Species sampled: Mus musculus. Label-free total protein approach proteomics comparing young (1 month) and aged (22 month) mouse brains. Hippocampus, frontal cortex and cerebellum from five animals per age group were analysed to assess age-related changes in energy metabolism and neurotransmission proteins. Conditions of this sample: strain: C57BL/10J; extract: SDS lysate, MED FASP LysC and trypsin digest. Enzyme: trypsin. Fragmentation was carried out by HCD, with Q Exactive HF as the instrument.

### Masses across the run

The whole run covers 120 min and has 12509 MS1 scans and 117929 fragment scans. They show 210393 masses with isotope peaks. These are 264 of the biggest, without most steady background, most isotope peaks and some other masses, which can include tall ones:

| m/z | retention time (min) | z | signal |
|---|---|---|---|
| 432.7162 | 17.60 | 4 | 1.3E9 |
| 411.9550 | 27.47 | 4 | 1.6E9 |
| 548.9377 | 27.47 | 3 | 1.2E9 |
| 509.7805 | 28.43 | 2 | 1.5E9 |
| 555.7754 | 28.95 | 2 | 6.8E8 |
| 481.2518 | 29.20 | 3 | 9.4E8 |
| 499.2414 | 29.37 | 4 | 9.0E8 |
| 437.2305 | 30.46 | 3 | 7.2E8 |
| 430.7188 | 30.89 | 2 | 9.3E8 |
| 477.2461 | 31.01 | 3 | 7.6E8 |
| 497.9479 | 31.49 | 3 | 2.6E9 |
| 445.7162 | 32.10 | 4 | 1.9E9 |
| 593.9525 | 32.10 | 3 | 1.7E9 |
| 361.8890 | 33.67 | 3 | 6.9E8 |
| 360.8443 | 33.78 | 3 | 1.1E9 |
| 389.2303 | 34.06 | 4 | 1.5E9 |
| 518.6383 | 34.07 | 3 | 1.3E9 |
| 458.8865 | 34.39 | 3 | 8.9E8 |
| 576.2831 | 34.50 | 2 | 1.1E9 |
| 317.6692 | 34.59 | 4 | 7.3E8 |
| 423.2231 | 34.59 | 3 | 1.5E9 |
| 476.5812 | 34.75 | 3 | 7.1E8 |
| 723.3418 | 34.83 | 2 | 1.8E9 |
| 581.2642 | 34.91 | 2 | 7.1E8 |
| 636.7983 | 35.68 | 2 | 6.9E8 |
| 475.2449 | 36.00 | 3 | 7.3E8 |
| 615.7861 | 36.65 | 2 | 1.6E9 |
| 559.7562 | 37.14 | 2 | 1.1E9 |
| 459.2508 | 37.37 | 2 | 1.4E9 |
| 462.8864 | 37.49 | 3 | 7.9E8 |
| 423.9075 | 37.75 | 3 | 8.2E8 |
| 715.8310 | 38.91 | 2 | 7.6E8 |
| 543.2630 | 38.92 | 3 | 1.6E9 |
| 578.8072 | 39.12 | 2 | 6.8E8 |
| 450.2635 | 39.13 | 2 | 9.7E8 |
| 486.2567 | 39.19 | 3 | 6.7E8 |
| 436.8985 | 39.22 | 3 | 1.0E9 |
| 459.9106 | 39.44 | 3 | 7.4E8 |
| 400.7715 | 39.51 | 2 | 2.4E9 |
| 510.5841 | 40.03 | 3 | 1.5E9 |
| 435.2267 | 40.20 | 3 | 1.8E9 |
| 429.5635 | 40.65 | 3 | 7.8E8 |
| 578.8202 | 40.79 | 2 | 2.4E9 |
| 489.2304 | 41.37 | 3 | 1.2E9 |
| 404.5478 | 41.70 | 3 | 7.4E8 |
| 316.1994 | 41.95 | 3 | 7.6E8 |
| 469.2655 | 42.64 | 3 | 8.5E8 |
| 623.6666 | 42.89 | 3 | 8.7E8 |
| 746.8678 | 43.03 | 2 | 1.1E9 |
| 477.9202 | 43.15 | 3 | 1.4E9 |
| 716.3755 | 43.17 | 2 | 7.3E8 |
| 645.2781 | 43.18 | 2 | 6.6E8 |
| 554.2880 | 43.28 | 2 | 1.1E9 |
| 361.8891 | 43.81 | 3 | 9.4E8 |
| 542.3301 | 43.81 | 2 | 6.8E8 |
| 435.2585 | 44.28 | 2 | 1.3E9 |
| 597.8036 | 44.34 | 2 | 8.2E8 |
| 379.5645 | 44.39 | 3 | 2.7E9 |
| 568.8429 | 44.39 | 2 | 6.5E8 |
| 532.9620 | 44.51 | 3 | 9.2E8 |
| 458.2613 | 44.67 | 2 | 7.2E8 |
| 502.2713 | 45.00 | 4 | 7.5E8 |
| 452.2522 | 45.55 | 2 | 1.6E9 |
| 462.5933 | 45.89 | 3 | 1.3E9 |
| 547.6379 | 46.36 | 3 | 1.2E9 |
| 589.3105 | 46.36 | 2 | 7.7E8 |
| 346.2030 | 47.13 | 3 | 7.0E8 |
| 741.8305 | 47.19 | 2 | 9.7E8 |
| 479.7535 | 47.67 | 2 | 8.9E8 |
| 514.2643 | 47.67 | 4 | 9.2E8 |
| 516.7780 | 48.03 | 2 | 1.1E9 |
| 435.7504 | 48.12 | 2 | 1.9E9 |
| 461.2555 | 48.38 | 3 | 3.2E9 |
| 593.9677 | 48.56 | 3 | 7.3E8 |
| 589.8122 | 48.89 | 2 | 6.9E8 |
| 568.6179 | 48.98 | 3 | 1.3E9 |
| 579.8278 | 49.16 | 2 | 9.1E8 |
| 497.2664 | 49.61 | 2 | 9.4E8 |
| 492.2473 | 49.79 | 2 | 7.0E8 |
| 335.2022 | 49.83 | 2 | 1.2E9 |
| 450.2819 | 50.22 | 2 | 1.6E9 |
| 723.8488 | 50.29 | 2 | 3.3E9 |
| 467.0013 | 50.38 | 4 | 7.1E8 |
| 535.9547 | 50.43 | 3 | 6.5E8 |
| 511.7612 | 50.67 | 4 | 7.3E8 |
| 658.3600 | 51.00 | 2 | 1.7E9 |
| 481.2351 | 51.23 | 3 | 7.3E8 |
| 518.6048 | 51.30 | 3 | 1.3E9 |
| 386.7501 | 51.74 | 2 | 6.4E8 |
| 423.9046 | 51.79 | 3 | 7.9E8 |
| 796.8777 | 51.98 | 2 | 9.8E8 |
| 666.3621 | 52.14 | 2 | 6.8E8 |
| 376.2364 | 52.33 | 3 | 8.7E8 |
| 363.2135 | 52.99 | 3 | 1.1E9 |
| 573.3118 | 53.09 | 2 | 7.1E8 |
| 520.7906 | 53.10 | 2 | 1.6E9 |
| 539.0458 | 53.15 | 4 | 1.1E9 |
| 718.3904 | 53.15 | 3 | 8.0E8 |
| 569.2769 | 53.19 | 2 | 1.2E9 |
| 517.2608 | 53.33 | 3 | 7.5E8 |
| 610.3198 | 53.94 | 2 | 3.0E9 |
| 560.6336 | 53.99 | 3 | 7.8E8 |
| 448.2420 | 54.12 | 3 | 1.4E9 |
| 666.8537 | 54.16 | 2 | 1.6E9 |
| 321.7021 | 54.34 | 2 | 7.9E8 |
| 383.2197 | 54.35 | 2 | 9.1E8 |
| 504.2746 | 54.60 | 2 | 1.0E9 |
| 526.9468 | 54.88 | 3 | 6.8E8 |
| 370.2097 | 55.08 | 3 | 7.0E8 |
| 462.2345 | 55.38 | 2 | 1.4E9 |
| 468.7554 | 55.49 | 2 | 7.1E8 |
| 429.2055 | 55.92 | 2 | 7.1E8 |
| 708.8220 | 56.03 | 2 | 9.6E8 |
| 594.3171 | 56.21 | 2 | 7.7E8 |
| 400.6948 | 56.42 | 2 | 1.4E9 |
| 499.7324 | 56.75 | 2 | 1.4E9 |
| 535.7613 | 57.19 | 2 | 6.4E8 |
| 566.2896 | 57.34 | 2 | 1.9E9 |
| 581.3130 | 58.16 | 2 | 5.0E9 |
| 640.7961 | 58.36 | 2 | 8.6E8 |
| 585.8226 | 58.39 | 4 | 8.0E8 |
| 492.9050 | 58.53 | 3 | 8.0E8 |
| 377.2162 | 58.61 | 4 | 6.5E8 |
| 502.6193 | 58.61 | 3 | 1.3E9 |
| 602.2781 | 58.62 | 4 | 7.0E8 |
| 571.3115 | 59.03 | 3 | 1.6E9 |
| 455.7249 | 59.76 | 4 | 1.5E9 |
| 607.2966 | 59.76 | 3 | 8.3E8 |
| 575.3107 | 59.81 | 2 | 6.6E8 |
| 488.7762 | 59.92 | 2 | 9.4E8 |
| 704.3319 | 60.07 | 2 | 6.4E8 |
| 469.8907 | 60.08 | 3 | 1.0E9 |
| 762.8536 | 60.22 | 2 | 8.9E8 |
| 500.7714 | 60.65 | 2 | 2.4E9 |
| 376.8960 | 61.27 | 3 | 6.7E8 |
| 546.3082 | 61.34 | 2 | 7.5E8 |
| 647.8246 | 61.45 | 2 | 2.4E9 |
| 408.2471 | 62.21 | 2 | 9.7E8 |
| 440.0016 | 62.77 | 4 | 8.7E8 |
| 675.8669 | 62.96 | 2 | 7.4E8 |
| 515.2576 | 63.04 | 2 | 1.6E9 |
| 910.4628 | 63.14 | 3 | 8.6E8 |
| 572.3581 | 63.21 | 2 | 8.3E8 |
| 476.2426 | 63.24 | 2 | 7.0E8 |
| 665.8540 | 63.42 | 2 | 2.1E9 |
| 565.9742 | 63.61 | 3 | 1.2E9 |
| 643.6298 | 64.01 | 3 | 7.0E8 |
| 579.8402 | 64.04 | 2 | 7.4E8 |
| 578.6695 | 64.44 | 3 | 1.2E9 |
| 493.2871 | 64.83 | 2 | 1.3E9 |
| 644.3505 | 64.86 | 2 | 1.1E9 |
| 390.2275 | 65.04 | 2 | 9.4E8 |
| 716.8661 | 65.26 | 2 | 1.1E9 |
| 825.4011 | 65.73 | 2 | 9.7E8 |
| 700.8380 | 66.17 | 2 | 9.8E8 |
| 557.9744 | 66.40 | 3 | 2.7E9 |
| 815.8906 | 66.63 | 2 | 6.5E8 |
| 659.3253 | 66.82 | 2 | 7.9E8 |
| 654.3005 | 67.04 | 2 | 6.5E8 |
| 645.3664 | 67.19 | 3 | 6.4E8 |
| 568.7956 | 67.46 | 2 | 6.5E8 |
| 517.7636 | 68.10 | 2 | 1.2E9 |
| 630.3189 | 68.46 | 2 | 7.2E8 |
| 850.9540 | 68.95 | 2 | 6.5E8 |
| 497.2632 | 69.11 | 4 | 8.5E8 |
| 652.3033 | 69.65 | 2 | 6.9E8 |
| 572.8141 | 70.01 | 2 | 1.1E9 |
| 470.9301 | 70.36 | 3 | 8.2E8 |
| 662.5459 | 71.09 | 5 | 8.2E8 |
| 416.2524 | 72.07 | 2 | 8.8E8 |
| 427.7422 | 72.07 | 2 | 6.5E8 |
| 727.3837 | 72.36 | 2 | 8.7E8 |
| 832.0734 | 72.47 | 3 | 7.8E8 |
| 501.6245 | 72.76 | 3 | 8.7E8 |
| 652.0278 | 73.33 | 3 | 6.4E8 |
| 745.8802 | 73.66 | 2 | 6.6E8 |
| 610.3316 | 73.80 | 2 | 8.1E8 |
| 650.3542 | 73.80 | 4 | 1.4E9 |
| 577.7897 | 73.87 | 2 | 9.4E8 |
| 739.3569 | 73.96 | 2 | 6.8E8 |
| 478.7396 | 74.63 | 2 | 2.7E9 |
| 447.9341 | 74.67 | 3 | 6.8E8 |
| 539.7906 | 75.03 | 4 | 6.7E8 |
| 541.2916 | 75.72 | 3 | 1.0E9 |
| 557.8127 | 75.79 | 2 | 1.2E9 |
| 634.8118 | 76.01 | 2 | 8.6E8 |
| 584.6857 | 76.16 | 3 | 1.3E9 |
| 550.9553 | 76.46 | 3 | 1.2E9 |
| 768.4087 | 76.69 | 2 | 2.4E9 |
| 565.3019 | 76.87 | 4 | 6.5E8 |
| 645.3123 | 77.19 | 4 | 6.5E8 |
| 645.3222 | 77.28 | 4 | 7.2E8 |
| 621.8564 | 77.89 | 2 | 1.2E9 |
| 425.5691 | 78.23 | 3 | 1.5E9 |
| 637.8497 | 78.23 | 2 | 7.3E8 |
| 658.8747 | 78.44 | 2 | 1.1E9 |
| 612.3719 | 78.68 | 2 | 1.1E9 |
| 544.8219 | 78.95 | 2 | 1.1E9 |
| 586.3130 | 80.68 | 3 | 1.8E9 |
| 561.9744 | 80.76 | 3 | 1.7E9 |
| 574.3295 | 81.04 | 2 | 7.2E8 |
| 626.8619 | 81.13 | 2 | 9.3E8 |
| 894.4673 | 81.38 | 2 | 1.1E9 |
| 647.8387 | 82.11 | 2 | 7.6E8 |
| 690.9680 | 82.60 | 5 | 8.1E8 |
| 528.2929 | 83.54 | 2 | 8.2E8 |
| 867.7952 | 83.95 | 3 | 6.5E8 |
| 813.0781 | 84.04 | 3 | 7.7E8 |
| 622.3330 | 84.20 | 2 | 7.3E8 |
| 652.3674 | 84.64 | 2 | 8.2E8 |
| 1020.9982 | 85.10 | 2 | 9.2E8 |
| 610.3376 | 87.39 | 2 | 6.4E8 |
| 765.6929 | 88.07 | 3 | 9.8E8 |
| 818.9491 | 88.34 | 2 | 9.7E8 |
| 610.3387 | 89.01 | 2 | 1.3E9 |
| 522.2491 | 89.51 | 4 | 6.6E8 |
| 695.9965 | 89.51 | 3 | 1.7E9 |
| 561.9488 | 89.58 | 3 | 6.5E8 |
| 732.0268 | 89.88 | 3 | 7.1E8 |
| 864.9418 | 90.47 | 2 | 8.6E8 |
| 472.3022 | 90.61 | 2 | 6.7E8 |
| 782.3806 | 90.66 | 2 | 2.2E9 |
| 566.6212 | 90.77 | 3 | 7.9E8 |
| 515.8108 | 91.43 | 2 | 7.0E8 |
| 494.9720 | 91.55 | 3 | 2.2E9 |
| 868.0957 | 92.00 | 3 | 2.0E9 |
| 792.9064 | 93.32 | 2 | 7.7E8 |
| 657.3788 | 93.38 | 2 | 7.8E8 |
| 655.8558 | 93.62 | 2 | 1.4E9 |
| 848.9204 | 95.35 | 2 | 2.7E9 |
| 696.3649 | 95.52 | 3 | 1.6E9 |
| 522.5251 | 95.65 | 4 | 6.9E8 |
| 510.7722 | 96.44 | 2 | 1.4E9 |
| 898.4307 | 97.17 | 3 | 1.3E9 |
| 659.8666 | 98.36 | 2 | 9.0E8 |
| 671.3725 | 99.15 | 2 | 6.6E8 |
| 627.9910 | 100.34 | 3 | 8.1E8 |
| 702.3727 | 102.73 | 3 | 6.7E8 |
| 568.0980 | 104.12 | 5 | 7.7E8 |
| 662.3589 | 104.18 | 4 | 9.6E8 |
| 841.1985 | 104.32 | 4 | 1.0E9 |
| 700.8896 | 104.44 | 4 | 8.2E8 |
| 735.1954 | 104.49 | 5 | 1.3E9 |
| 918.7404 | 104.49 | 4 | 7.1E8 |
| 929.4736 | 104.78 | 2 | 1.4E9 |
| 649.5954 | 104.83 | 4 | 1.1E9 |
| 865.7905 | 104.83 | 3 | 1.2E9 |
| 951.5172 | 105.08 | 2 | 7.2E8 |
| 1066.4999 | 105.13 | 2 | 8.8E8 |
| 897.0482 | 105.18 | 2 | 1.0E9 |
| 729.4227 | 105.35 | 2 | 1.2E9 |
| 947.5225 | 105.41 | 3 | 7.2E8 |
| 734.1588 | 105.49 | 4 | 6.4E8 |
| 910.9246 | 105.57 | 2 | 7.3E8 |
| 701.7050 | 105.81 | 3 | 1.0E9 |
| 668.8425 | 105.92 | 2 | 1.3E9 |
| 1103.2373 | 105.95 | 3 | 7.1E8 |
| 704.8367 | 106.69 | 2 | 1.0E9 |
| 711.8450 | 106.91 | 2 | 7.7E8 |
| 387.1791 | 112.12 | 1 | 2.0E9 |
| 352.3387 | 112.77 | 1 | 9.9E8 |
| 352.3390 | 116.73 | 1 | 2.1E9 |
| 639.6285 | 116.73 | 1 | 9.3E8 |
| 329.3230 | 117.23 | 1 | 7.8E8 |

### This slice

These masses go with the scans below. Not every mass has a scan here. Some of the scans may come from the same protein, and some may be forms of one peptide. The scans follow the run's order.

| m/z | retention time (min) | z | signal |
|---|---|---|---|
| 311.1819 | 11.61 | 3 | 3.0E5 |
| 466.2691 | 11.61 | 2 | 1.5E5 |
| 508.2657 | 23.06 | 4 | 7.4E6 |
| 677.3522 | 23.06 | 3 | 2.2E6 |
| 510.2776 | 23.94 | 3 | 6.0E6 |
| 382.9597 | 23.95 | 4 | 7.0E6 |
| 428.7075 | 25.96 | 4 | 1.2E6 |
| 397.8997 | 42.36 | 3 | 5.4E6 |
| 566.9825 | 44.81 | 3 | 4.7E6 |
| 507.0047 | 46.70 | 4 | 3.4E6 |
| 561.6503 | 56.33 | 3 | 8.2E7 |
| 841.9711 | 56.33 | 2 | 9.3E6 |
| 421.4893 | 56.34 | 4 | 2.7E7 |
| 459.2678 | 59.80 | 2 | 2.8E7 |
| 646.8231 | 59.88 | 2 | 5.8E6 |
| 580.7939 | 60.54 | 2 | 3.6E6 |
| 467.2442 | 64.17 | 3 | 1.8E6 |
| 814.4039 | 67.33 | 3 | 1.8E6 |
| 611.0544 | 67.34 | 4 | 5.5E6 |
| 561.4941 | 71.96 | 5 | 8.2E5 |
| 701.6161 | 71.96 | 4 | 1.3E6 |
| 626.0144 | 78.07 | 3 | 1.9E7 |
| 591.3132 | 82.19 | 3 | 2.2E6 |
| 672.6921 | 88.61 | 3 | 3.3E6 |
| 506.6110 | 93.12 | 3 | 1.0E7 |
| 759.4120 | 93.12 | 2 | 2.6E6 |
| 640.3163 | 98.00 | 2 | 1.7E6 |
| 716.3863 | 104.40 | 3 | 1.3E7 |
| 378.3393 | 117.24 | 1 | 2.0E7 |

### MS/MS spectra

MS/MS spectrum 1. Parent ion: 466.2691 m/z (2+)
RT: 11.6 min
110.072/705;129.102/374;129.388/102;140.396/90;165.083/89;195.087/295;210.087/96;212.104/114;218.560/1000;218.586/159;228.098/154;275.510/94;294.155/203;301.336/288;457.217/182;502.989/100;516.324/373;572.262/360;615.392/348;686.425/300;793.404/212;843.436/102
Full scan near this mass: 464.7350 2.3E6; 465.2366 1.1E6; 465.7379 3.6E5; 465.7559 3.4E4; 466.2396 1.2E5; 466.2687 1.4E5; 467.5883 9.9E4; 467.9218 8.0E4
Sequences that fit: {"GSTAVGVRGK": "90%"}
From: Proteasome subunit alpha type-7 (Psma7, Q9Z2U0)
Ions assigned: 129.10 (y1-H2O), 228.10 (b3-H2O), 516.32 (y5), 615.39 (y6), 686.43 (y7)

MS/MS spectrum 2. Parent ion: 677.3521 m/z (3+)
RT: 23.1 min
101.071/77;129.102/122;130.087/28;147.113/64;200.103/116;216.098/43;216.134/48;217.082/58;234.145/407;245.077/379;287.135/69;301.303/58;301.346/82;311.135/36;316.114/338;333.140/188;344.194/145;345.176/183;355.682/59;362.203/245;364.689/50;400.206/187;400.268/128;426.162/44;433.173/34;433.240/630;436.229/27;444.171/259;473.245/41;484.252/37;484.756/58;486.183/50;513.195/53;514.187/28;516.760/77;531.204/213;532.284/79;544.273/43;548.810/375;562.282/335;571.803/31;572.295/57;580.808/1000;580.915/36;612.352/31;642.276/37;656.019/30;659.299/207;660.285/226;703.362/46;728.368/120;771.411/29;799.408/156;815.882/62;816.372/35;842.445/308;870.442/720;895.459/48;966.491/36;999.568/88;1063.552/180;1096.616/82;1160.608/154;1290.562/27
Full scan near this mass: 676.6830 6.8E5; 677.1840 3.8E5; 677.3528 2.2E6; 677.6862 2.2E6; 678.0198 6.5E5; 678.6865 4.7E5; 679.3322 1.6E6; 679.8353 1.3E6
Sequences that fit: {"RNTTPTGAAPPAGM[Oxidation]TSTRVK": "90%"}
Ions assigned: 129.10 (y1-H2O), 130.09 (y1-NH3), 147.11 (y1), 200.10 (GAA internal), 355.68 (b7-H2O 2+), 364.69 (b7 2+), 400.21 (b8 2+), 473.25 (b4), 484.25 (b10 2+), 532.28 (y10 2+), 548.81 (y11-CH4SO 2+), 571.80 (y11-H2O 2+), 572.30 (y11-NH3 2+), 580.81 (y11 2+), 656.02 (parent-CH4SO 3+), 728.37 (b7), 771.41 (a8), 799.41 (b8), 842.45 (a9), 870.44 (b9), 895.46 (y8), 966.49 (y9), 1063.55 (y10), 1096.62 (y11-CH4SO), 1160.61 (y11)

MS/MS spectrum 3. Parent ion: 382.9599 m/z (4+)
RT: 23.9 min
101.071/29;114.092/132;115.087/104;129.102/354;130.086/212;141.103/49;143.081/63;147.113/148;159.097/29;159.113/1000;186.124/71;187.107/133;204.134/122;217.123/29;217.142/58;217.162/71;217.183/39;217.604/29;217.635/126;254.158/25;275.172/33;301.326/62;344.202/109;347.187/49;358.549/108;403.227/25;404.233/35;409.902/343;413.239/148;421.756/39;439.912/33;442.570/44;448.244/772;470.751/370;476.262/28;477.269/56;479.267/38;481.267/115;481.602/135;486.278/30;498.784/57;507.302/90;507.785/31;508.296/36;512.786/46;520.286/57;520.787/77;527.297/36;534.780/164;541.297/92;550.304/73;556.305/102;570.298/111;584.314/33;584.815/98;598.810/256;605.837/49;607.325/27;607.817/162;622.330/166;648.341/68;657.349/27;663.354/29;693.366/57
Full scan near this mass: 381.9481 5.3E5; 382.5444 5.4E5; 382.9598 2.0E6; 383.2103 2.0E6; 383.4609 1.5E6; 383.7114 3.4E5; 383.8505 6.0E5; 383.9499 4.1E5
Sequences that fit: {"SVDGRQIRVDQAGK": "99%"}
From: Cold-inducible RNA-binding protein (Cirbp, P60824)
Ions assigned: 101.07 (Q immonium), 129.10 (y1-H2O), 130.09 (y1-NH3), 147.11 (y1), 159.11 (a2), 186.12 (y2-H2O), 187.11 (b2), 204.13 (y2), 275.17 (y3), 403.23 (y4), 409.90 (y11 3+), 442.57 (b12 3+), 448.24 (y12 3+), 481.27 (y13 3+), 481.60 (y13 3+ isotope), 498.78 (y9-H2O 2+), 507.79 (y9 2+), 605.84 (y11-NH3 2+), 663.35 (b12 2+)

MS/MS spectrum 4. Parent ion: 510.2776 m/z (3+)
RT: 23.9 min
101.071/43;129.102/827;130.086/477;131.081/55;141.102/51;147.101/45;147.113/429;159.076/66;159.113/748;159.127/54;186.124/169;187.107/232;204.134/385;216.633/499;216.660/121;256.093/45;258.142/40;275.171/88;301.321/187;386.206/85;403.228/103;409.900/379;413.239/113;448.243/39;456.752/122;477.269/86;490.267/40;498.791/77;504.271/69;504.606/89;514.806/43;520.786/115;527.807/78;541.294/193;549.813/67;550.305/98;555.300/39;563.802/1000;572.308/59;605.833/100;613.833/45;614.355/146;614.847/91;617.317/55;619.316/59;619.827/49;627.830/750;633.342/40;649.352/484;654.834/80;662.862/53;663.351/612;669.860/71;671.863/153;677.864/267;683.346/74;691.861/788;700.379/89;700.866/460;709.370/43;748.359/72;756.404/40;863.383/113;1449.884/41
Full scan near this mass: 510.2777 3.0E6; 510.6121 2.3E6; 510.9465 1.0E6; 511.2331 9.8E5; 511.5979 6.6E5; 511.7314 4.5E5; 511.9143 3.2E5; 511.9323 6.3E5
Same neutral mass as scan 3, in a different charge state and at about the same time. Shared peaks include that scan's b2, b12 2+, y1, y2, y3, y4 and y11 3+.
Sequences that fit: {"SVDGRQIRVDQAGK": "99%"}
From: Cold-inducible RNA-binding protein (Cirbp, P60824)
Ions assigned: 101.07 (Q immonium), 129.10 (y1-H2O), 130.09 (y1-NH3), 147.11 (y1), 159.11 (a2), 186.12 (y2-H2O), 187.11 (b2), 204.13 (y2), 258.14 (y3-NH3), 275.17 (y3), 386.21 (y4-NH3), 403.23 (y4), 409.90 (y11 3+), 448.24 (b8-NH3 2+), 456.75 (b8 2+), 504.27 (parent-H2O 3+), 504.61 (parent-NH3 3+), 563.80 (b10 2+), 605.83 (y11-NH3 2+), 614.36 (y11 2+), 619.32 (b11-NH3 2+), 627.83 (b11 2+), 654.83 (b12-NH3 2+), 662.86 (y12-H2O 2+), 663.35 (b12 2+), 671.86 (y12 2+), 683.35 (b13-NH3 2+), 691.86 (b13 2+), 756.40 (b7)

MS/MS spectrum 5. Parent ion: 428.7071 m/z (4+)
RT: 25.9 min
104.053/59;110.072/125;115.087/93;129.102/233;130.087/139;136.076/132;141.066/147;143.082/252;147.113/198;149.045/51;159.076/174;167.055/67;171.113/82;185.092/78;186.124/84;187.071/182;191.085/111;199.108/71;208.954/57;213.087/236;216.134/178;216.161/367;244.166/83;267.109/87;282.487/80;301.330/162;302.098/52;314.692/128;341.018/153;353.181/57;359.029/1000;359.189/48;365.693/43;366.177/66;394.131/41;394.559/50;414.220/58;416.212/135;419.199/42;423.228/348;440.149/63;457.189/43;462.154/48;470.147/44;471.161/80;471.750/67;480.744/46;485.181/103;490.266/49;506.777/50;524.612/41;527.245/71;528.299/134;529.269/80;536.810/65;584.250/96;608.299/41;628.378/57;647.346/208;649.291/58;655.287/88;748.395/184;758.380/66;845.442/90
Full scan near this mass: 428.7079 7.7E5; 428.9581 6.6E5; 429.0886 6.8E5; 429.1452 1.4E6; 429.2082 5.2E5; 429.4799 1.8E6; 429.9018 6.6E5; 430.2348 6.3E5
Sequences that fit: {"SMEHVAPDPTGTERGK": "99%"}
From: RB1-inducible coiled-coil protein 1 (Rb1cc1, Q9ESK9)
Ions assigned: 104.05 (M immonium), 110.07 (H immonium), 129.10 (y1-H2O), 130.09 (y1-NH3), 147.11 (y1), 186.12 (y2-H2O), 191.09 (a2), 282.49 (y8 3+), 353.18 (y10 3+), 365.69 (y7-H2O 2+), 366.18 (EHV internal), 414.22 (y8-H2O 2+), 423.23 (y8 2+), 457.19 (a4), 480.74 (y9 2+), 485.18 (b4), 529.27 (y10 2+), 584.25 (b5), 647.35 (y6), 655.29 (b6), 748.40 (y7), 845.44 (y8)

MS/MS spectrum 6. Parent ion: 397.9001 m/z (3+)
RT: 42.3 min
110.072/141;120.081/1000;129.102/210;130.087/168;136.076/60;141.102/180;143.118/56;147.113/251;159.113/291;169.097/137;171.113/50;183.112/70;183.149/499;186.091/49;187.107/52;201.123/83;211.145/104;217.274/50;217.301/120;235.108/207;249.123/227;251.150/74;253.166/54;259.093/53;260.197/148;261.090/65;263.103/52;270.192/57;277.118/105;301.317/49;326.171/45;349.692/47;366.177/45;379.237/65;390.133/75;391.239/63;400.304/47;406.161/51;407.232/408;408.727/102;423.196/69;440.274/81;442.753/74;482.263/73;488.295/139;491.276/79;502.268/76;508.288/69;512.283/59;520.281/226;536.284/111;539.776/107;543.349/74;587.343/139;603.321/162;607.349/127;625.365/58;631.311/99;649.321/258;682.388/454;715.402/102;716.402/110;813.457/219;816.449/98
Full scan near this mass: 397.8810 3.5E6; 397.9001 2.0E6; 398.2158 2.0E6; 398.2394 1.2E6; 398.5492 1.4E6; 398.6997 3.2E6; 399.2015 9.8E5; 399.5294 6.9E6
Sequences that fit: {"PLPAPLDGQRK": "99%"}
From: U4/U6 small nuclear ribonucleoprotein Prp31 (Prpf31, Q8CCF0)
Ions assigned: 129.10 (y1-H2O), 130.09 (y1-NH3), 147.11 (y1), 183.15 (a2), 211.15 (b2), 326.17 (PLD internal), 379.24 (b4), 407.23 (y7 2+), 442.75 (y8 2+), 488.30 (y4), 491.28 (y9 2+), 603.32 (y5), 716.40 (y6), 813.46 (y7)

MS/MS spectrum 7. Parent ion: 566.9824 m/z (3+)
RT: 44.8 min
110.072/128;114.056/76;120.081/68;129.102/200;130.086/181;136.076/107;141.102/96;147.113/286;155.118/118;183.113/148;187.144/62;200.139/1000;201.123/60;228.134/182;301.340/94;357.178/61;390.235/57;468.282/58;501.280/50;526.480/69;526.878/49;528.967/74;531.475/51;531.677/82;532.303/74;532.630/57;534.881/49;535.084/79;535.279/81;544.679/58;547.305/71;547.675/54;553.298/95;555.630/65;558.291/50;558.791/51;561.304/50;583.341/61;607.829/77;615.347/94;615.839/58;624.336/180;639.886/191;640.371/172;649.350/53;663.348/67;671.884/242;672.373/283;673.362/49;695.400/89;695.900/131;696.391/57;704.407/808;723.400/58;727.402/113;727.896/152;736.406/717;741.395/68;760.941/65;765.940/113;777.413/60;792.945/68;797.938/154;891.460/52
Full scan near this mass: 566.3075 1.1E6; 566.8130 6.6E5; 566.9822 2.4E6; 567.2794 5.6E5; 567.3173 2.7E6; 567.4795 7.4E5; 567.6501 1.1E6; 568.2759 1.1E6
Sequences that fit: {"NIELAVM[Oxidation]RRDQPLK": "99%"}
From: Proteasome subunit alpha type-7 (Psma7, Q9Z2U0)
Ions assigned: 129.10 (y1-H2O), 130.09 (y1-NH3), 147.11 (y1), 200.14 (a2), 228.13 (b2), 357.18 (b3), 468.28 (y4-NH3), 528.97 (y13 3+), 561.30 (parent-NH3 3+), 583.34 (y10-CH4SO 2+), 607.83 (b10 2+), 615.35 (y10 2+), 639.89 (y11-CH4SO 2+), 640.37 (b6), 671.88 (y11 2+), 704.41 (y12-CH4SO 2+), 723.40 (b7-CH4SO), 727.40 (y12-H2O 2+), 727.90 (y12-NH3 2+), 736.41 (y12 2+), 792.95 (y13 2+)

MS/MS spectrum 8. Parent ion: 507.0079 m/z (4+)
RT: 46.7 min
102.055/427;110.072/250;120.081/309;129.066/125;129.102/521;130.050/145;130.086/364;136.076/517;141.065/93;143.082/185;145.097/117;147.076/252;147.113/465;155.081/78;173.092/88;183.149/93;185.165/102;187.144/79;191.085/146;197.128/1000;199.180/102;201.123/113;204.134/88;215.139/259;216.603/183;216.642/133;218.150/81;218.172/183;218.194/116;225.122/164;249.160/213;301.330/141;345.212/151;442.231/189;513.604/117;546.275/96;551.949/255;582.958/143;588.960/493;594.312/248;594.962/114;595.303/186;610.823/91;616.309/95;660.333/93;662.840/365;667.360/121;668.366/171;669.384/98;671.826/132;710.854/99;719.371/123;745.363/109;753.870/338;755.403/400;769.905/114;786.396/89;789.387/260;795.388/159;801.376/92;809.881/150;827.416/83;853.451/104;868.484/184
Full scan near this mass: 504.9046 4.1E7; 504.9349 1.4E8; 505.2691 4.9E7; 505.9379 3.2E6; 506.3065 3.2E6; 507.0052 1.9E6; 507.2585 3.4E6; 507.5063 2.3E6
Sequences that fit: {"ELEDTLHIRHTQEFEK": "90%"}
From: RB1-inducible coiled-coil protein 1 (Rb1cc1, Q9ESK9)
Ions assigned: 102.06 (a1), 110.07 (H immonium), 120.08 (F immonium), 129.10 (y1-H2O), 130.09 (y1-NH3), 147.11 (y1), 215.14 (a2), 225.12 (b2-H2O), 442.23 (y10 3+), 513.60 (y12 3+), 551.95 (y13 3+), 594.31 (y9 2+), 594.96 (y14 3+), 662.84 (y10 2+), 719.37 (y11 2+), 769.91 (y12 2+), 827.42 (y13 2+)

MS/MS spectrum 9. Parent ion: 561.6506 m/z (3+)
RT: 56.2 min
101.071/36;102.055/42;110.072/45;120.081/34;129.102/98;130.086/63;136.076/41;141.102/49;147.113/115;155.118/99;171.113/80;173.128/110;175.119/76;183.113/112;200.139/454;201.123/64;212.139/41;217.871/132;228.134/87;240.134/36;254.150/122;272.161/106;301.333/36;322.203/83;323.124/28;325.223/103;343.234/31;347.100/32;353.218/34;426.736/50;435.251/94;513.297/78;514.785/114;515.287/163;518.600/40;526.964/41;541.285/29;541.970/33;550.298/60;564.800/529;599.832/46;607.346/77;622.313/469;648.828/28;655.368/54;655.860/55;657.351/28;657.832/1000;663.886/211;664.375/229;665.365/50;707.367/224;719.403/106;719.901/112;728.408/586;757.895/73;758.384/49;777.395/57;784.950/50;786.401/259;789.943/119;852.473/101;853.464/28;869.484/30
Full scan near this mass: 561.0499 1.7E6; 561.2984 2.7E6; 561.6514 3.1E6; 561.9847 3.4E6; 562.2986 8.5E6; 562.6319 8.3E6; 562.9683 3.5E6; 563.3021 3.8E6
Compared with scan 7, the neutral mass is about 16.00 Da lighter. Shared peaks include scan 7's b2 and y1. Shifted by that mass, divided by the ion's charge: that scan's y10 2+ to 607.35, y11 2+ to 663.89, y12 2+ to 728.41, y13 2+ to 784.95.
Sequences that fit: {"NIELAVMRRDQPLK": "90%"}
From: Proteasome subunit alpha type-7 (Psma7, Q9Z2U0)
Ions assigned: 101.07 (Q immonium), 102.06 (E immonium), 129.10 (y1-H2O), 130.09 (y1-NH3), 147.11 (y1), 200.14 (a2), 228.13 (b2), 607.35 (y10 2+), 655.37 (y11-NH3 2+), 663.89 (y11 2+), 719.40 (y12-H2O 2+), 719.90 (y12-NH3 2+), 728.41 (y12 2+), 784.95 (y13 2+)

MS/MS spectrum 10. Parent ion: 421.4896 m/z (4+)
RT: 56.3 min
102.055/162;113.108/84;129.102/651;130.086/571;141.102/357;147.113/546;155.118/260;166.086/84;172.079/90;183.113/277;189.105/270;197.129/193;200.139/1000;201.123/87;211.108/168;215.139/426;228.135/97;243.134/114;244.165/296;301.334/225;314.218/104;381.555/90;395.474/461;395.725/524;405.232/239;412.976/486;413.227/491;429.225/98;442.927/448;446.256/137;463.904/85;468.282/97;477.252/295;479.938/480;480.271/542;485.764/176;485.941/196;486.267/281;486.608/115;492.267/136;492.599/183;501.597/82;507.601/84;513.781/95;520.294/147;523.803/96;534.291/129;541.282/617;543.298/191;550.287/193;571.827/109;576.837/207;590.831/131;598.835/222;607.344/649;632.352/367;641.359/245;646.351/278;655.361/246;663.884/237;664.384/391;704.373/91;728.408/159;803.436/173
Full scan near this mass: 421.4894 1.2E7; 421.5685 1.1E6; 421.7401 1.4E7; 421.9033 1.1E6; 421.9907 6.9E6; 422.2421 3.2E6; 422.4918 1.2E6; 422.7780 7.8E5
Same neutral mass as scan 9, at another charge and at about the same time. Recurring here: scan 9's b2, y1, y10 2+, y11 2+ and y12 2+.
Sequences that fit: {"NIELAVMRRDQPLK": "90%"}
From: Proteasome subunit alpha type-7 (Psma7, Q9Z2U0)
Ions assigned: 102.06 (E immonium), 129.10 (y1-H2O), 130.09 (y1-NH3), 147.11 (y1), 200.14 (a2), 211.11 (b2-NH3), 228.14 (b2), 381.56 (y9 3+), 405.23 (y10 3+), 442.93 (y11 3+), 468.28 (y4-NH3), 485.94 (y12 3+), 513.78 (y8-NH3 2+), 571.83 (y9 2+), 598.84 (y10-NH3 2+), 607.34 (y10 2+), 663.88 (y11 2+), 728.41 (y12 2+)

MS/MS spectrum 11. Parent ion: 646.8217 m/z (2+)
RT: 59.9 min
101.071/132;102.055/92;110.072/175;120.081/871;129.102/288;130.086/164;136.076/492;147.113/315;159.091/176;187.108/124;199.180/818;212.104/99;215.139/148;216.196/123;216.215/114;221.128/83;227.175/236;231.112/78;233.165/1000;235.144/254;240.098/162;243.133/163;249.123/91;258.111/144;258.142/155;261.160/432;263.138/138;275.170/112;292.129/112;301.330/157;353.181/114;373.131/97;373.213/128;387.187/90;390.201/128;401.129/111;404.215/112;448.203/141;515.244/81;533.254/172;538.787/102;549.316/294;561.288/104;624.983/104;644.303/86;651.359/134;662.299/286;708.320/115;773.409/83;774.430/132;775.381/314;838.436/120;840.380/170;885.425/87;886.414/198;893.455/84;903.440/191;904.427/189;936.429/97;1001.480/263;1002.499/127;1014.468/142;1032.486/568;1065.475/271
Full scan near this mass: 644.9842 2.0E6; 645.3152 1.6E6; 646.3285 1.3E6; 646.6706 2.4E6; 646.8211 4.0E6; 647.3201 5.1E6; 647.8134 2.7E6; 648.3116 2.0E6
Sequences that fit: {"FLEQLEEQEK": "99%"}
From: RB1-inducible coiled-coil protein 1 (Rb1cc1, Q9ESK9)
Ions assigned: 101.07 (Q immonium), 102.06 (E immonium), 120.08 (F immonium), 129.10 (y1-H2O), 130.09 (y1-NH3), 147.11 (y1), 215.14 (LE-CO internal), 233.17 (a2), 243.13 (LE internal), 258.14 (y2-H2O), 261.16 (b2), 387.19 (y3-NH3), 390.20 (b3), 404.22 (y3), 515.24 (y4-H2O), 533.25 (y4), 662.30 (y5), 775.38 (y6), 885.43 (y7-H2O), 886.41 (y7-NH3), 903.44 (y7), 1014.47 (y8-H2O), 1032.49 (y8)

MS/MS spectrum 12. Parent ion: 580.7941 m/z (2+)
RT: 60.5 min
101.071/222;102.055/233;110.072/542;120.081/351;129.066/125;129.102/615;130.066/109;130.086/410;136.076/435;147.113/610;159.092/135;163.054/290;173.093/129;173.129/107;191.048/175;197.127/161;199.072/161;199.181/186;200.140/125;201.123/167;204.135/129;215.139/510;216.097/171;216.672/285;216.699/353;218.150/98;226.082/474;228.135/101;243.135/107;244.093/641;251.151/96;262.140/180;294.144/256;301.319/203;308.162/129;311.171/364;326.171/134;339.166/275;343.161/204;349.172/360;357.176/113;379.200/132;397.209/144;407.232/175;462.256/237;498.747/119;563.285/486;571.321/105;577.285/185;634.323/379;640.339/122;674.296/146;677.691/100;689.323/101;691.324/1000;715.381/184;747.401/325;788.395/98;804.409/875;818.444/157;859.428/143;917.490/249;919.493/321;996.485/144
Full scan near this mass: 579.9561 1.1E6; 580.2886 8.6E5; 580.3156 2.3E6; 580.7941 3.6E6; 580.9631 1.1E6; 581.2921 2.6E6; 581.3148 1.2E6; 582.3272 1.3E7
Sequences that fit: {"ENIINDLSDK": "99%"}
From: RB1-inducible coiled-coil protein 1 (Rb1cc1, Q9ESK9)
Ions assigned: 102.06 (a1), 129.10 (y1-H2O), 130.09 (y1-NH3), 147.11 (y1), 216.10 (a2), 226.08 (b2-H2O), 244.09 (b2), 262.14 (y2), 339.17 (b3-H2O), 343.16 (IND internal), 349.17 (y3), 357.18 (b3), 462.26 (y4), 577.29 (y5), 674.30 (y6-NH3), 691.32 (y6), 804.41 (y7), 917.49 (y8)
Apparently also in the isolation window: EITALAPSTMK, 2+, precursor 581.32. Ions: 243.14 (b2), 379.20 (y3), 563.29 (y5), 634.32 (y6), 818.44 (y8), 919.49 (y9)

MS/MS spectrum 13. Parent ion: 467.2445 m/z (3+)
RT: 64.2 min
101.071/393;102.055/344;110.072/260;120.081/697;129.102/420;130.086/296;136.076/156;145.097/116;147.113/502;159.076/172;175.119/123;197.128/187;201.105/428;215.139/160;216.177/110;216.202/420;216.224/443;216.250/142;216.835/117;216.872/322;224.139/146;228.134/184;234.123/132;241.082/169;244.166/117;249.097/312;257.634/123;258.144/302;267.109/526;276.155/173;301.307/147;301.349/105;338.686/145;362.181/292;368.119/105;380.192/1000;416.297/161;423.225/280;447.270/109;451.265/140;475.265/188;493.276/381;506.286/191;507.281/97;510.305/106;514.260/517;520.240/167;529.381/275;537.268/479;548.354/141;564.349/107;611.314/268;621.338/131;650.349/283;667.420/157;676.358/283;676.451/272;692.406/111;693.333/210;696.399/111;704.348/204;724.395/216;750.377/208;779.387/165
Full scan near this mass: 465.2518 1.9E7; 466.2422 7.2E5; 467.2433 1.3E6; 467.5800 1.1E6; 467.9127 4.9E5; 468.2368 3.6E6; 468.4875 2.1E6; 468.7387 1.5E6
Sequences that fit: {"EHLIQELNFEK": "99%"}
From: RB1-inducible coiled-coil protein 1 (Rb1cc1, Q9ESK9)
Ions assigned: 101.07 (Q immonium), 102.06 (a1), 110.07 (H immonium), 120.08 (F immonium), 129.10 (y1-H2O), 130.09 (y1-NH3), 147.11 (y1), 228.13 (LN internal), 249.10 (b2-H2O), 258.14 (y2-H2O), 267.11 (b2), 276.16 (y2), 362.18 (b3-H2O), 380.19 (b3), 423.23 (y3), 475.27 (b4-H2O), 493.28 (b4), 520.24 (y4-NH3), 537.27 (y4), 621.34 (b5), 650.35 (y5), 750.38 (b6), 779.39 (y6)

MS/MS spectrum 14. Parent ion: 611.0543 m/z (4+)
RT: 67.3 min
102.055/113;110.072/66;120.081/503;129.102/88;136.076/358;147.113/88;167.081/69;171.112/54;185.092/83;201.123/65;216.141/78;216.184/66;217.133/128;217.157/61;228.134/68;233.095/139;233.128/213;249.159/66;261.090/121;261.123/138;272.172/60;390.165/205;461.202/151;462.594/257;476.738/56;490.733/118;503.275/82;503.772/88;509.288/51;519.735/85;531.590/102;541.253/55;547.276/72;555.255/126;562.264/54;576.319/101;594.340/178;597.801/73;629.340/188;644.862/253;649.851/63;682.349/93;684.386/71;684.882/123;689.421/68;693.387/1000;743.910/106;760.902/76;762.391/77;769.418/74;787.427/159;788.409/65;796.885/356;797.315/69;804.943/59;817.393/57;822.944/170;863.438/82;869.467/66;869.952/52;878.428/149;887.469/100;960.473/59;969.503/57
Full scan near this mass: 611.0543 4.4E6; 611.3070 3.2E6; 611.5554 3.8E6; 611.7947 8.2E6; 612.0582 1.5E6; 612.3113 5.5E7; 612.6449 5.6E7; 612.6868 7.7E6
Sequences that fit: {"EMFPYEASTPTGISASCRRPIK": "90%"}
From: Lamina-associated polypeptide 2, isoforms beta/delta/epsilon/gamma (Tmpo, Q61029)
Ions assigned: 102.06 (a1), 120.08 (F immonium), 129.10 (y1-H2O), 136.08 (Y immonium), 147.11 (y1), 171.11 (GI internal), 201.12 (IS internal), 233.10 (a2), 233.13 (PY-CO internal), 261.09 (b2), 261.12 (PY internal), 390.17 (PYE internal), 461.20 (PYEA internal), 462.59 (y13 3+), 509.29 (y9 2+), 594.34 (y11 2+), 644.86 (y12 2+), 684.39 (y13-H2O 2+), 684.88 (y13-NH3 2+), 693.39 (y13 2+), 743.91 (y14 2+), 787.43 (y15 2+), 797.32 (b6), 822.94 (y16 2+), 887.47 (y17 2+)

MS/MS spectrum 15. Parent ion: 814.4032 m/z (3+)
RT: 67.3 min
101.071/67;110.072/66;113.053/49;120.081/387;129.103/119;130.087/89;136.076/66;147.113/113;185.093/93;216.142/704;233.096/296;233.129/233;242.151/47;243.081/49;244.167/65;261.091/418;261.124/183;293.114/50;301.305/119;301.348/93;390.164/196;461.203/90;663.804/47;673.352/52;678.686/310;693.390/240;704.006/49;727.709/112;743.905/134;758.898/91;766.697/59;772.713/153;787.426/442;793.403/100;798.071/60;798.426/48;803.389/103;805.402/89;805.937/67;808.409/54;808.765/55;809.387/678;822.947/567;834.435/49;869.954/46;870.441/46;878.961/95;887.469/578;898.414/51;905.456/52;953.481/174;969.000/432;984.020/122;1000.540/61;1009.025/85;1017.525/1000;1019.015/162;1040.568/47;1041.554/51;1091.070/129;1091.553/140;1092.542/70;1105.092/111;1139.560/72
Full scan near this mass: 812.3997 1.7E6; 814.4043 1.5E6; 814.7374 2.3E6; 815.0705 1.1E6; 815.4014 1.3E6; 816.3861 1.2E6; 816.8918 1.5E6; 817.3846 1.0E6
Same neutral mass as scan 14, at another charge and at about the same time. The peaks in common include that scan's b2, y1, y13 2+, y14 2+, y15 2+, y16 2+ and y17 2+.
Sequences that fit: {"EMFPYEASTPTGISASCRRPIK": "90%"}
From: Lamina-associated polypeptide 2, isoforms beta/delta/epsilon/gamma (Tmpo, Q61029)
Ions assigned: 120.08 (F immonium), 129.10 (y1-H2O), 130.09 (y1-NH3), 136.08 (Y immonium), 147.11 (y1), 233.10 (a2), 233.13 (PY-CO internal), 243.08 (b2-H2O), 261.09 (b2), 261.12 (PY internal), 293.11 (YE internal), 390.16 (PYE internal), 461.20 (PYEA internal), 678.69 (y19 3+), 693.39 (y13 2+), 727.71 (y20 3+), 743.91 (y14 2+), 787.43 (y15 2+), 808.41 (parent-H2O 3+), 822.95 (y16 2+), 878.96 (y17-NH3 2+), 887.47 (y17 2+), 969.00 (y18 2+), 1000.54 (y9-NH3), 1009.03 (y19-NH3 2+), 1017.53 (y19 2+), 1091.07 (y20 2+)

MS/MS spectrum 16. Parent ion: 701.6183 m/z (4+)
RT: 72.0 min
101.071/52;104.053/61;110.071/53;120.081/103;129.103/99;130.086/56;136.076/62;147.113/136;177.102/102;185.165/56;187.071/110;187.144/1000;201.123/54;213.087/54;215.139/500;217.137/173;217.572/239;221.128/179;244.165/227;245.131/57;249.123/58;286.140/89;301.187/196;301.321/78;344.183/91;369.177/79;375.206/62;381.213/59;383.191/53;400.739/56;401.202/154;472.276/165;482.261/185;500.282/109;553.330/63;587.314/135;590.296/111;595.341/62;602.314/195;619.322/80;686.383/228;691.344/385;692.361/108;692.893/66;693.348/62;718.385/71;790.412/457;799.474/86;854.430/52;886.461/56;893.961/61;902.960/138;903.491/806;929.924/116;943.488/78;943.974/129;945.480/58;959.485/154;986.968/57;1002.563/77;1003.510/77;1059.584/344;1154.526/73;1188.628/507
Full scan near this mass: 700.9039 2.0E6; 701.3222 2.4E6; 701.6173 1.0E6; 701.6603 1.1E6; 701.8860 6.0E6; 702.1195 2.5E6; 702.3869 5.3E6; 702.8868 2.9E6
Sequences that fit: {"RSTELVLSPDMPRTSNTSLVTSFHK": "90%"}
From: a variant or close relative of RB1-inducible coiled-coil protein 1 (Rb1cc1, Q9ESK9)
Ions assigned: 104.05 (M immonium), 110.07 (H immonium), 120.08 (F immonium), 129.10 (y1-H2O), 130.09 (y1-NH3), 147.11 (y1), 587.31 (b5), 602.31 (y11-NH3 2+), 619.32 (y5), 686.38 (b6), 718.39 (y6), 799.47 (b7), 886.46 (b24 3+), 943.49 (b17 2+), 959.49 (y17 2+)

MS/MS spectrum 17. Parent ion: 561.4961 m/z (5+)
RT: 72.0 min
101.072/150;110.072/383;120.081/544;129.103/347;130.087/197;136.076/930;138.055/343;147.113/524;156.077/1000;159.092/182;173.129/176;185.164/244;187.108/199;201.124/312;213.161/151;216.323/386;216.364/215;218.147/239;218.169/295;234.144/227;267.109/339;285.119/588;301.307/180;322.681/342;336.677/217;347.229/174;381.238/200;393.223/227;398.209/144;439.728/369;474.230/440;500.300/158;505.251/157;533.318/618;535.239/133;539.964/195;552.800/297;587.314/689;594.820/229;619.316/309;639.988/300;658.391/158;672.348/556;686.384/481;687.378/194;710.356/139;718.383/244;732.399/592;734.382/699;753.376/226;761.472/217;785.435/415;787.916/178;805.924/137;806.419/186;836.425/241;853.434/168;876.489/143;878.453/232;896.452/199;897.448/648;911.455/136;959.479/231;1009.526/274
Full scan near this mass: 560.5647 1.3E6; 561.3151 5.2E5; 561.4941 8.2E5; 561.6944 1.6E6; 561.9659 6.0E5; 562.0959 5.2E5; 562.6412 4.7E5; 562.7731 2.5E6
The same neutral mass as scan 16, at another charge and at about the same time. Recurring here: that scan's b5, b6, y1, y5, y6 and y17 2+.
Sequences that fit: {"RSTELVLSPDMPRTSNTSLVTSFHK": "90%"}
From: a variant or close relative of RB1-inducible coiled-coil protein 1 (Rb1cc1, Q9ESK9)
Ions assigned: 110.07 (H immonium), 120.08 (F immonium), 129.10 (y1-H2O), 130.09 (y1-NH3), 147.11 (y1), 474.23 (b4), 587.31 (b5), 619.32 (y5), 639.99 (y17 3+), 658.39 (a6), 686.38 (b6), 718.38 (y6), 787.92 (y14 2+), 853.43 (y15 2+), 959.48 (y17 2+)
Apparently also in the isolation window: AM[Oxidation]SRPILYSNWLSK, 3+, precursor 561.30. Ions: 234.14 (y2), 347.23 (y3), 672.35 (b6), 734.38 (y6), 785.44 (b7), 897.45 (y7)

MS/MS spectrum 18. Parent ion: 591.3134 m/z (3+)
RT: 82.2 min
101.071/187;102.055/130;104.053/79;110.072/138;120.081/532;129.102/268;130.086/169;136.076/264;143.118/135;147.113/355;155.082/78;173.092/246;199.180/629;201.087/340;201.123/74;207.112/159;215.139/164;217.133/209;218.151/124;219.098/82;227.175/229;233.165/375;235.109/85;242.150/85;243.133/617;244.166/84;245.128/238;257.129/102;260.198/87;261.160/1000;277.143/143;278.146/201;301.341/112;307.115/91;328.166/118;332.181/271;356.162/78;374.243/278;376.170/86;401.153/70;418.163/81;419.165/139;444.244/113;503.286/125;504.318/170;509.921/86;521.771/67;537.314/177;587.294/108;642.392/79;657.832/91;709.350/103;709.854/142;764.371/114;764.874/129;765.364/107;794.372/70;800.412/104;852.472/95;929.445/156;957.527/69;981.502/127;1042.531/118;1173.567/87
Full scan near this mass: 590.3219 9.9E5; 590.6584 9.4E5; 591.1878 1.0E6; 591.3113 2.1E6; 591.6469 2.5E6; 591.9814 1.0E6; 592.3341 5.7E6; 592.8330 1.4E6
Sequences that fit: {"IIQPFMLECHQTIAK": "99%"}
From: RB1-inducible coiled-coil protein 1 (Rb1cc1, Q9ESK9)
Ions assigned: 101.07 (Q immonium), 102.06 (E immonium), 104.05 (M immonium), 110.07 (H immonium), 120.08 (F immonium), 129.10 (y1-H2O), 130.09 (y1-NH3), 147.11 (y1), 199.18 (a2), 201.12 (y2-NH3), 218.15 (y2), 227.18 (b2), 376.17 (PFM internal), 521.77 (y9 2+), 587.29 (y10 2+), 709.35 (y12 2+), 709.85 (y12 2+ isotope), 764.37 (y13-H2O 2+), 764.87 (y13-NH3 2+), 800.41 (y7), 929.45 (y8), 1042.53 (y9), 1173.57 (y10)

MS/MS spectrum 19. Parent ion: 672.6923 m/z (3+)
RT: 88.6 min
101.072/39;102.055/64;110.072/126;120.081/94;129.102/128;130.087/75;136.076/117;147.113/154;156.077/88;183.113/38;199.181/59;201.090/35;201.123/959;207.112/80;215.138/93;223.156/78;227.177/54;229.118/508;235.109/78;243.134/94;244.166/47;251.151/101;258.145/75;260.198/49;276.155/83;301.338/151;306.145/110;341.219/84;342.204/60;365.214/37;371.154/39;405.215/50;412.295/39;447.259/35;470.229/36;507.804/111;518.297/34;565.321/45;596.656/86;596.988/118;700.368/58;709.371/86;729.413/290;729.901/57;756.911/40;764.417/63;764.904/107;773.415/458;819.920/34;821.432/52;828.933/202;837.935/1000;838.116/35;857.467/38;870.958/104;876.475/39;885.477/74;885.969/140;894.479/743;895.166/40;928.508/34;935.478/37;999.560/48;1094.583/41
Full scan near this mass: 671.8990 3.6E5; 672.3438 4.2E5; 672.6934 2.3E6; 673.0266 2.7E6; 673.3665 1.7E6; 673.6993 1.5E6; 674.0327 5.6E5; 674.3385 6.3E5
Sequences that fit: {"DLIESLSEDRARLLEEK": "99%"}
From: RB1-inducible coiled-coil protein 1 (Rb1cc1, Q9ESK9)
Ions assigned: 102.06 (E immonium), 129.10 (y1-H2O), 130.09 (y1-NH3), 147.11 (y1), 199.18 (LI-CO internal), 201.12 (a2), 215.14 (IE-CO internal), 227.18 (LI internal), 229.12 (b2), 243.13 (IE internal), 258.15 (y2-H2O), 276.16 (y2), 342.20 (b3), 507.80 (y8 2+), 565.32 (y9 2+), 596.66 (y15 3+), 596.99 (y15 3+ isotope), 729.90 (y12 2+), 764.42 (y13-H2O 2+), 764.90 (y13-NH3 2+), 773.42 (y13 2+), 828.93 (y14-H2O 2+), 837.94 (y14 2+), 870.96 (b15 2+), 885.48 (y15-H2O 2+), 885.97 (y15-NH3 2+), 894.48 (y15 2+), 935.48 (b16 2+)

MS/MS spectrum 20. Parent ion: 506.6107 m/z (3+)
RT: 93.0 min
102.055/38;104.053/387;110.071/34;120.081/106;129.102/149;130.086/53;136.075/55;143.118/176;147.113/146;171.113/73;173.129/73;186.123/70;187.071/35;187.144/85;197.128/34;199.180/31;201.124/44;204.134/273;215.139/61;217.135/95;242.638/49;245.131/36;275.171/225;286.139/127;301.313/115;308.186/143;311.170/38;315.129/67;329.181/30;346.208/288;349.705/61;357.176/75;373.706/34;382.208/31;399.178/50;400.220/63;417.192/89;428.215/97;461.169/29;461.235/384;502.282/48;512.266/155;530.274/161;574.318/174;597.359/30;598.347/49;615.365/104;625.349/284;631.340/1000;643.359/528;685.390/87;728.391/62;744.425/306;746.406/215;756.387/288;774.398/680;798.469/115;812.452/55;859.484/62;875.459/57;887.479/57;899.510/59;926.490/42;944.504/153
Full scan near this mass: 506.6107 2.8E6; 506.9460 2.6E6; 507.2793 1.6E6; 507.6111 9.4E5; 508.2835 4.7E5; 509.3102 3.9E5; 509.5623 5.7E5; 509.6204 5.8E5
Sequences that fit: {"EMRILMLGLDAAGK": "99%"}
From: ADP-ribosylation factor 6 (Arf6, P62331)
Ions assigned: 102.06 (a1), 104.05 (M immonium), 129.10 (y1-H2O), 130.09 (y1-NH3), 143.12 (LG-CO internal), 147.11 (y1), 171.11 (LG internal), 186.12 (y2-H2O), 187.07 (DA internal), 204.13 (y2), 217.14 (LM-CO internal), 245.13 (LM internal), 275.17 (y3), 286.14 (GLD internal), 315.13 (DAAG internal), 329.18 (y4-NH3), 346.21 (y4), 357.18 (GLDA internal), 399.18 (b3-H2O), 417.19 (b3), 461.24 (y5), 502.28 (a4), 512.27 (b4-H2O), 530.27 (b4), 574.32 (y6), 615.37 (a5), 625.35 (b5-H2O), 631.34 (y7), 643.36 (b5), 744.43 (y8), 746.41 (a6), 756.39 (b6-H2O), 774.40 (b6), 859.48 (a7), 875.46 (y9), 887.48 (b7), 926.49 (b8-H2O), 944.50 (b8)

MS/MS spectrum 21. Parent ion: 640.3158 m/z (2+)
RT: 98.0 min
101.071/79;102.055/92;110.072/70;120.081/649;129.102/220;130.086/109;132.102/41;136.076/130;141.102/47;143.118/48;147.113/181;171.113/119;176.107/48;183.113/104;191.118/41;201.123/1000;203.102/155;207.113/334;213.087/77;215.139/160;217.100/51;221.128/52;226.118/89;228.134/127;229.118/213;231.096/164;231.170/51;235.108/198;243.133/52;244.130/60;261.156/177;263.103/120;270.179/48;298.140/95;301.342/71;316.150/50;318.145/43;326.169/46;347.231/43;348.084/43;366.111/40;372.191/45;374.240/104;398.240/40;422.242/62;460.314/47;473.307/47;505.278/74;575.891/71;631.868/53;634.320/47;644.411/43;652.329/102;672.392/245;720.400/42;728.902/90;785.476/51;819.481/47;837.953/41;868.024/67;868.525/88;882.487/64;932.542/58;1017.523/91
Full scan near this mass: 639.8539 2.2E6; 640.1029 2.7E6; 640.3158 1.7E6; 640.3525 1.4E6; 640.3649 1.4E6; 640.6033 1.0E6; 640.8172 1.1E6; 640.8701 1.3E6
Sequences that fit: {"FDCELPDISLK": "99%"}
From: RB1-inducible coiled-coil protein 1 (Rb1cc1, Q9ESK9)
Ions assigned: 102.06 (E immonium), 120.08 (F immonium), 129.10 (y1-H2O), 130.09 (y1-NH3), 147.11 (y1), 235.11 (a2), 263.10 (b2), 298.14 (DIS-H2O internal), 316.15 (DIS internal), 326.17 (LPD internal), 347.23 (y3), 348.08 (DCE internal), 366.11 (b3), 460.31 (y4), 672.39 (y6), 785.48 (y7), 1017.52 (y9)
Apparently also in the isolation window: AVVQPPQVTEVL, 2+, precursor 640.37. Ions: 132.10 (y1), 171.11 (b2), 231.17 (y2), 270.18 (b3), 398.24 (b4), 720.40 (b7), 882.49 (y8)

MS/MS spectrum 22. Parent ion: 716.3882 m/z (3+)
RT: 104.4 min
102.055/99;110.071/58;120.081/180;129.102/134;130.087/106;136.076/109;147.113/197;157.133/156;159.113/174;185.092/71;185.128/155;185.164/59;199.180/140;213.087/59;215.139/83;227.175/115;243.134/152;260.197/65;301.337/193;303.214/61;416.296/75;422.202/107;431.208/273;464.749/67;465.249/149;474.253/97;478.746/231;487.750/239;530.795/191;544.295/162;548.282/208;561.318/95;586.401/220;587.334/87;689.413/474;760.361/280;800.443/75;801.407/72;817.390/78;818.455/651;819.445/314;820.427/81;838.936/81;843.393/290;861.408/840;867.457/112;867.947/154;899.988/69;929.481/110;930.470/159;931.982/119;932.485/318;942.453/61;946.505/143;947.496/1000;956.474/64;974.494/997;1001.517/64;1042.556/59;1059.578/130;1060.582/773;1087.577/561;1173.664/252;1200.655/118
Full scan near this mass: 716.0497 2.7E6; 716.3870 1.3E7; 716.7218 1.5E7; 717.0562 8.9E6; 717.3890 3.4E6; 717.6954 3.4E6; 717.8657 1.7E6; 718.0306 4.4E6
Sequences that fit: {"DRYLPDTLLLEECGLLRK": "99%"}
From: Catechol O-methyltransferase (Comt, O88587)
Ions assigned: 102.06 (E immonium), 129.10 (y1-H2O), 130.09 (y1-NH3), 136.08 (Y immonium), 147.11 (y1), 185.09 (PD-CO internal), 199.18 (LL-CO internal), 213.09 (PD internal), 215.14 (TL internal), 227.18 (LL internal), 243.13 (LE internal), 303.21 (y2), 416.30 (y3), 422.20 (b7-H2O 2+), 431.21 (b7 2+), 465.25 (y8-H2O 2+), 474.25 (y8 2+), 478.75 (b8-H2O 2+), 487.75 (b8 2+), 530.80 (y9 2+), 544.30 (b9 2+), 548.28 (b4), 586.40 (y5), 587.33 (y10 2+), 689.41 (y6), 760.36 (b6), 800.44 (y14 2+), 818.46 (y7), 843.39 (b7-H2O), 861.41 (b7), 929.48 (y8-H2O), 930.47 (y8-NH3), 946.51 (a8), 947.50 (y8), 956.47 (b8-H2O), 974.49 (b8), 1059.58 (a9), 1060.58 (y9), 1087.58 (b9), 1173.66 (y10), 1200.66 (b10)

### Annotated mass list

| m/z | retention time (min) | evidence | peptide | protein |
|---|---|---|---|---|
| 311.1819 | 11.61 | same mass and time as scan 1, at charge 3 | GSTAVGVRGK | Psma7 |
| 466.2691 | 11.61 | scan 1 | GSTAVGVRGK | Psma7 |
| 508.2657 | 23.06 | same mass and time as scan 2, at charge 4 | RNTTPTGAAPPAGM[Oxidation]TSTRVK | - |
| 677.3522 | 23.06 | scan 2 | RNTTPTGAAPPAGM[Oxidation]TSTRVK | - |
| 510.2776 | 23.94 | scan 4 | SVDGRQIRVDQAGK | Cirbp |
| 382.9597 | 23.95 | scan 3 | SVDGRQIRVDQAGK | Cirbp |
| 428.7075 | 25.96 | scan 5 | SMEHVAPDPTGTERGK | Rb1cc1 |
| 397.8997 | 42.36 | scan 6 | PLPAPLDGQRK | Prpf31 |
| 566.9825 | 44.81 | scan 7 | NIELAVM[Oxidation]RRDQPLK | Psma7 |
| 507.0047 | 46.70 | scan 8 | ELEDTLHIRHTQEFEK | Rb1cc1 |
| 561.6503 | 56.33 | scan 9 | NIELAVMRRDQPLK | Psma7 |
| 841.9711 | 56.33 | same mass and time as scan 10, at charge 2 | NIELAVMRRDQPLK | Psma7 |
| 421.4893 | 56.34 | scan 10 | NIELAVMRRDQPLK | Psma7 |
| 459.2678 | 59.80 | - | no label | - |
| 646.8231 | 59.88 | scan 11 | FLEQLEEQEK | Rb1cc1 |
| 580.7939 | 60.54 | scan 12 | ENIINDLSDK | Rb1cc1 |
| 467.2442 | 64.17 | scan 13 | EHLIQELNFEK | Rb1cc1 |
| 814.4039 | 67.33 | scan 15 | EMFPYEASTPTGISASCRRPIK | Tmpo |
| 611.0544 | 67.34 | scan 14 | EMFPYEASTPTGISASCRRPIK | Tmpo |
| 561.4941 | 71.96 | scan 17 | RSTELVLSPDMPRTSNTSLVTSFHK | a variant or close relative of Rb1cc1 |
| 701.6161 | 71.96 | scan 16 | RSTELVLSPDMPRTSNTSLVTSFHK | a variant or close relative of Rb1cc1 |
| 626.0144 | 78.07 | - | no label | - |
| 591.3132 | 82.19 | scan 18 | IIQPFMLECHQTIAK | Rb1cc1 |
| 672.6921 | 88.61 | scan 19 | DLIESLSEDRARLLEEK | Rb1cc1 |
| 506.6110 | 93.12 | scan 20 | EMRILMLGLDAAGK | Arf6 |
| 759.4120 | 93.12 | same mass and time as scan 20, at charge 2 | EMRILMLGLDAAGK | Arf6 |
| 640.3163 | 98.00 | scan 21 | FDCELPDISLK | Rb1cc1 |
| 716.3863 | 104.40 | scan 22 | DRYLPDTLLLEECGLLRK | Comt |
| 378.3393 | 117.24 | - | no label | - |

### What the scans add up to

- Scans 1, 7, 9 and 10: 2 peptides of Proteasome subunit alpha type-7 (Psma7, Q9Z2U0). These scans cover residues 29-38 and 205-218 of its 248 residues.
- Scans 5, 8, 11, 12, 13, 16, 17, 18, 19 and 21: 9 peptides of RB1-inducible coiled-coil protein 1 (Rb1cc1, Q9ESK9) or of its close relatives.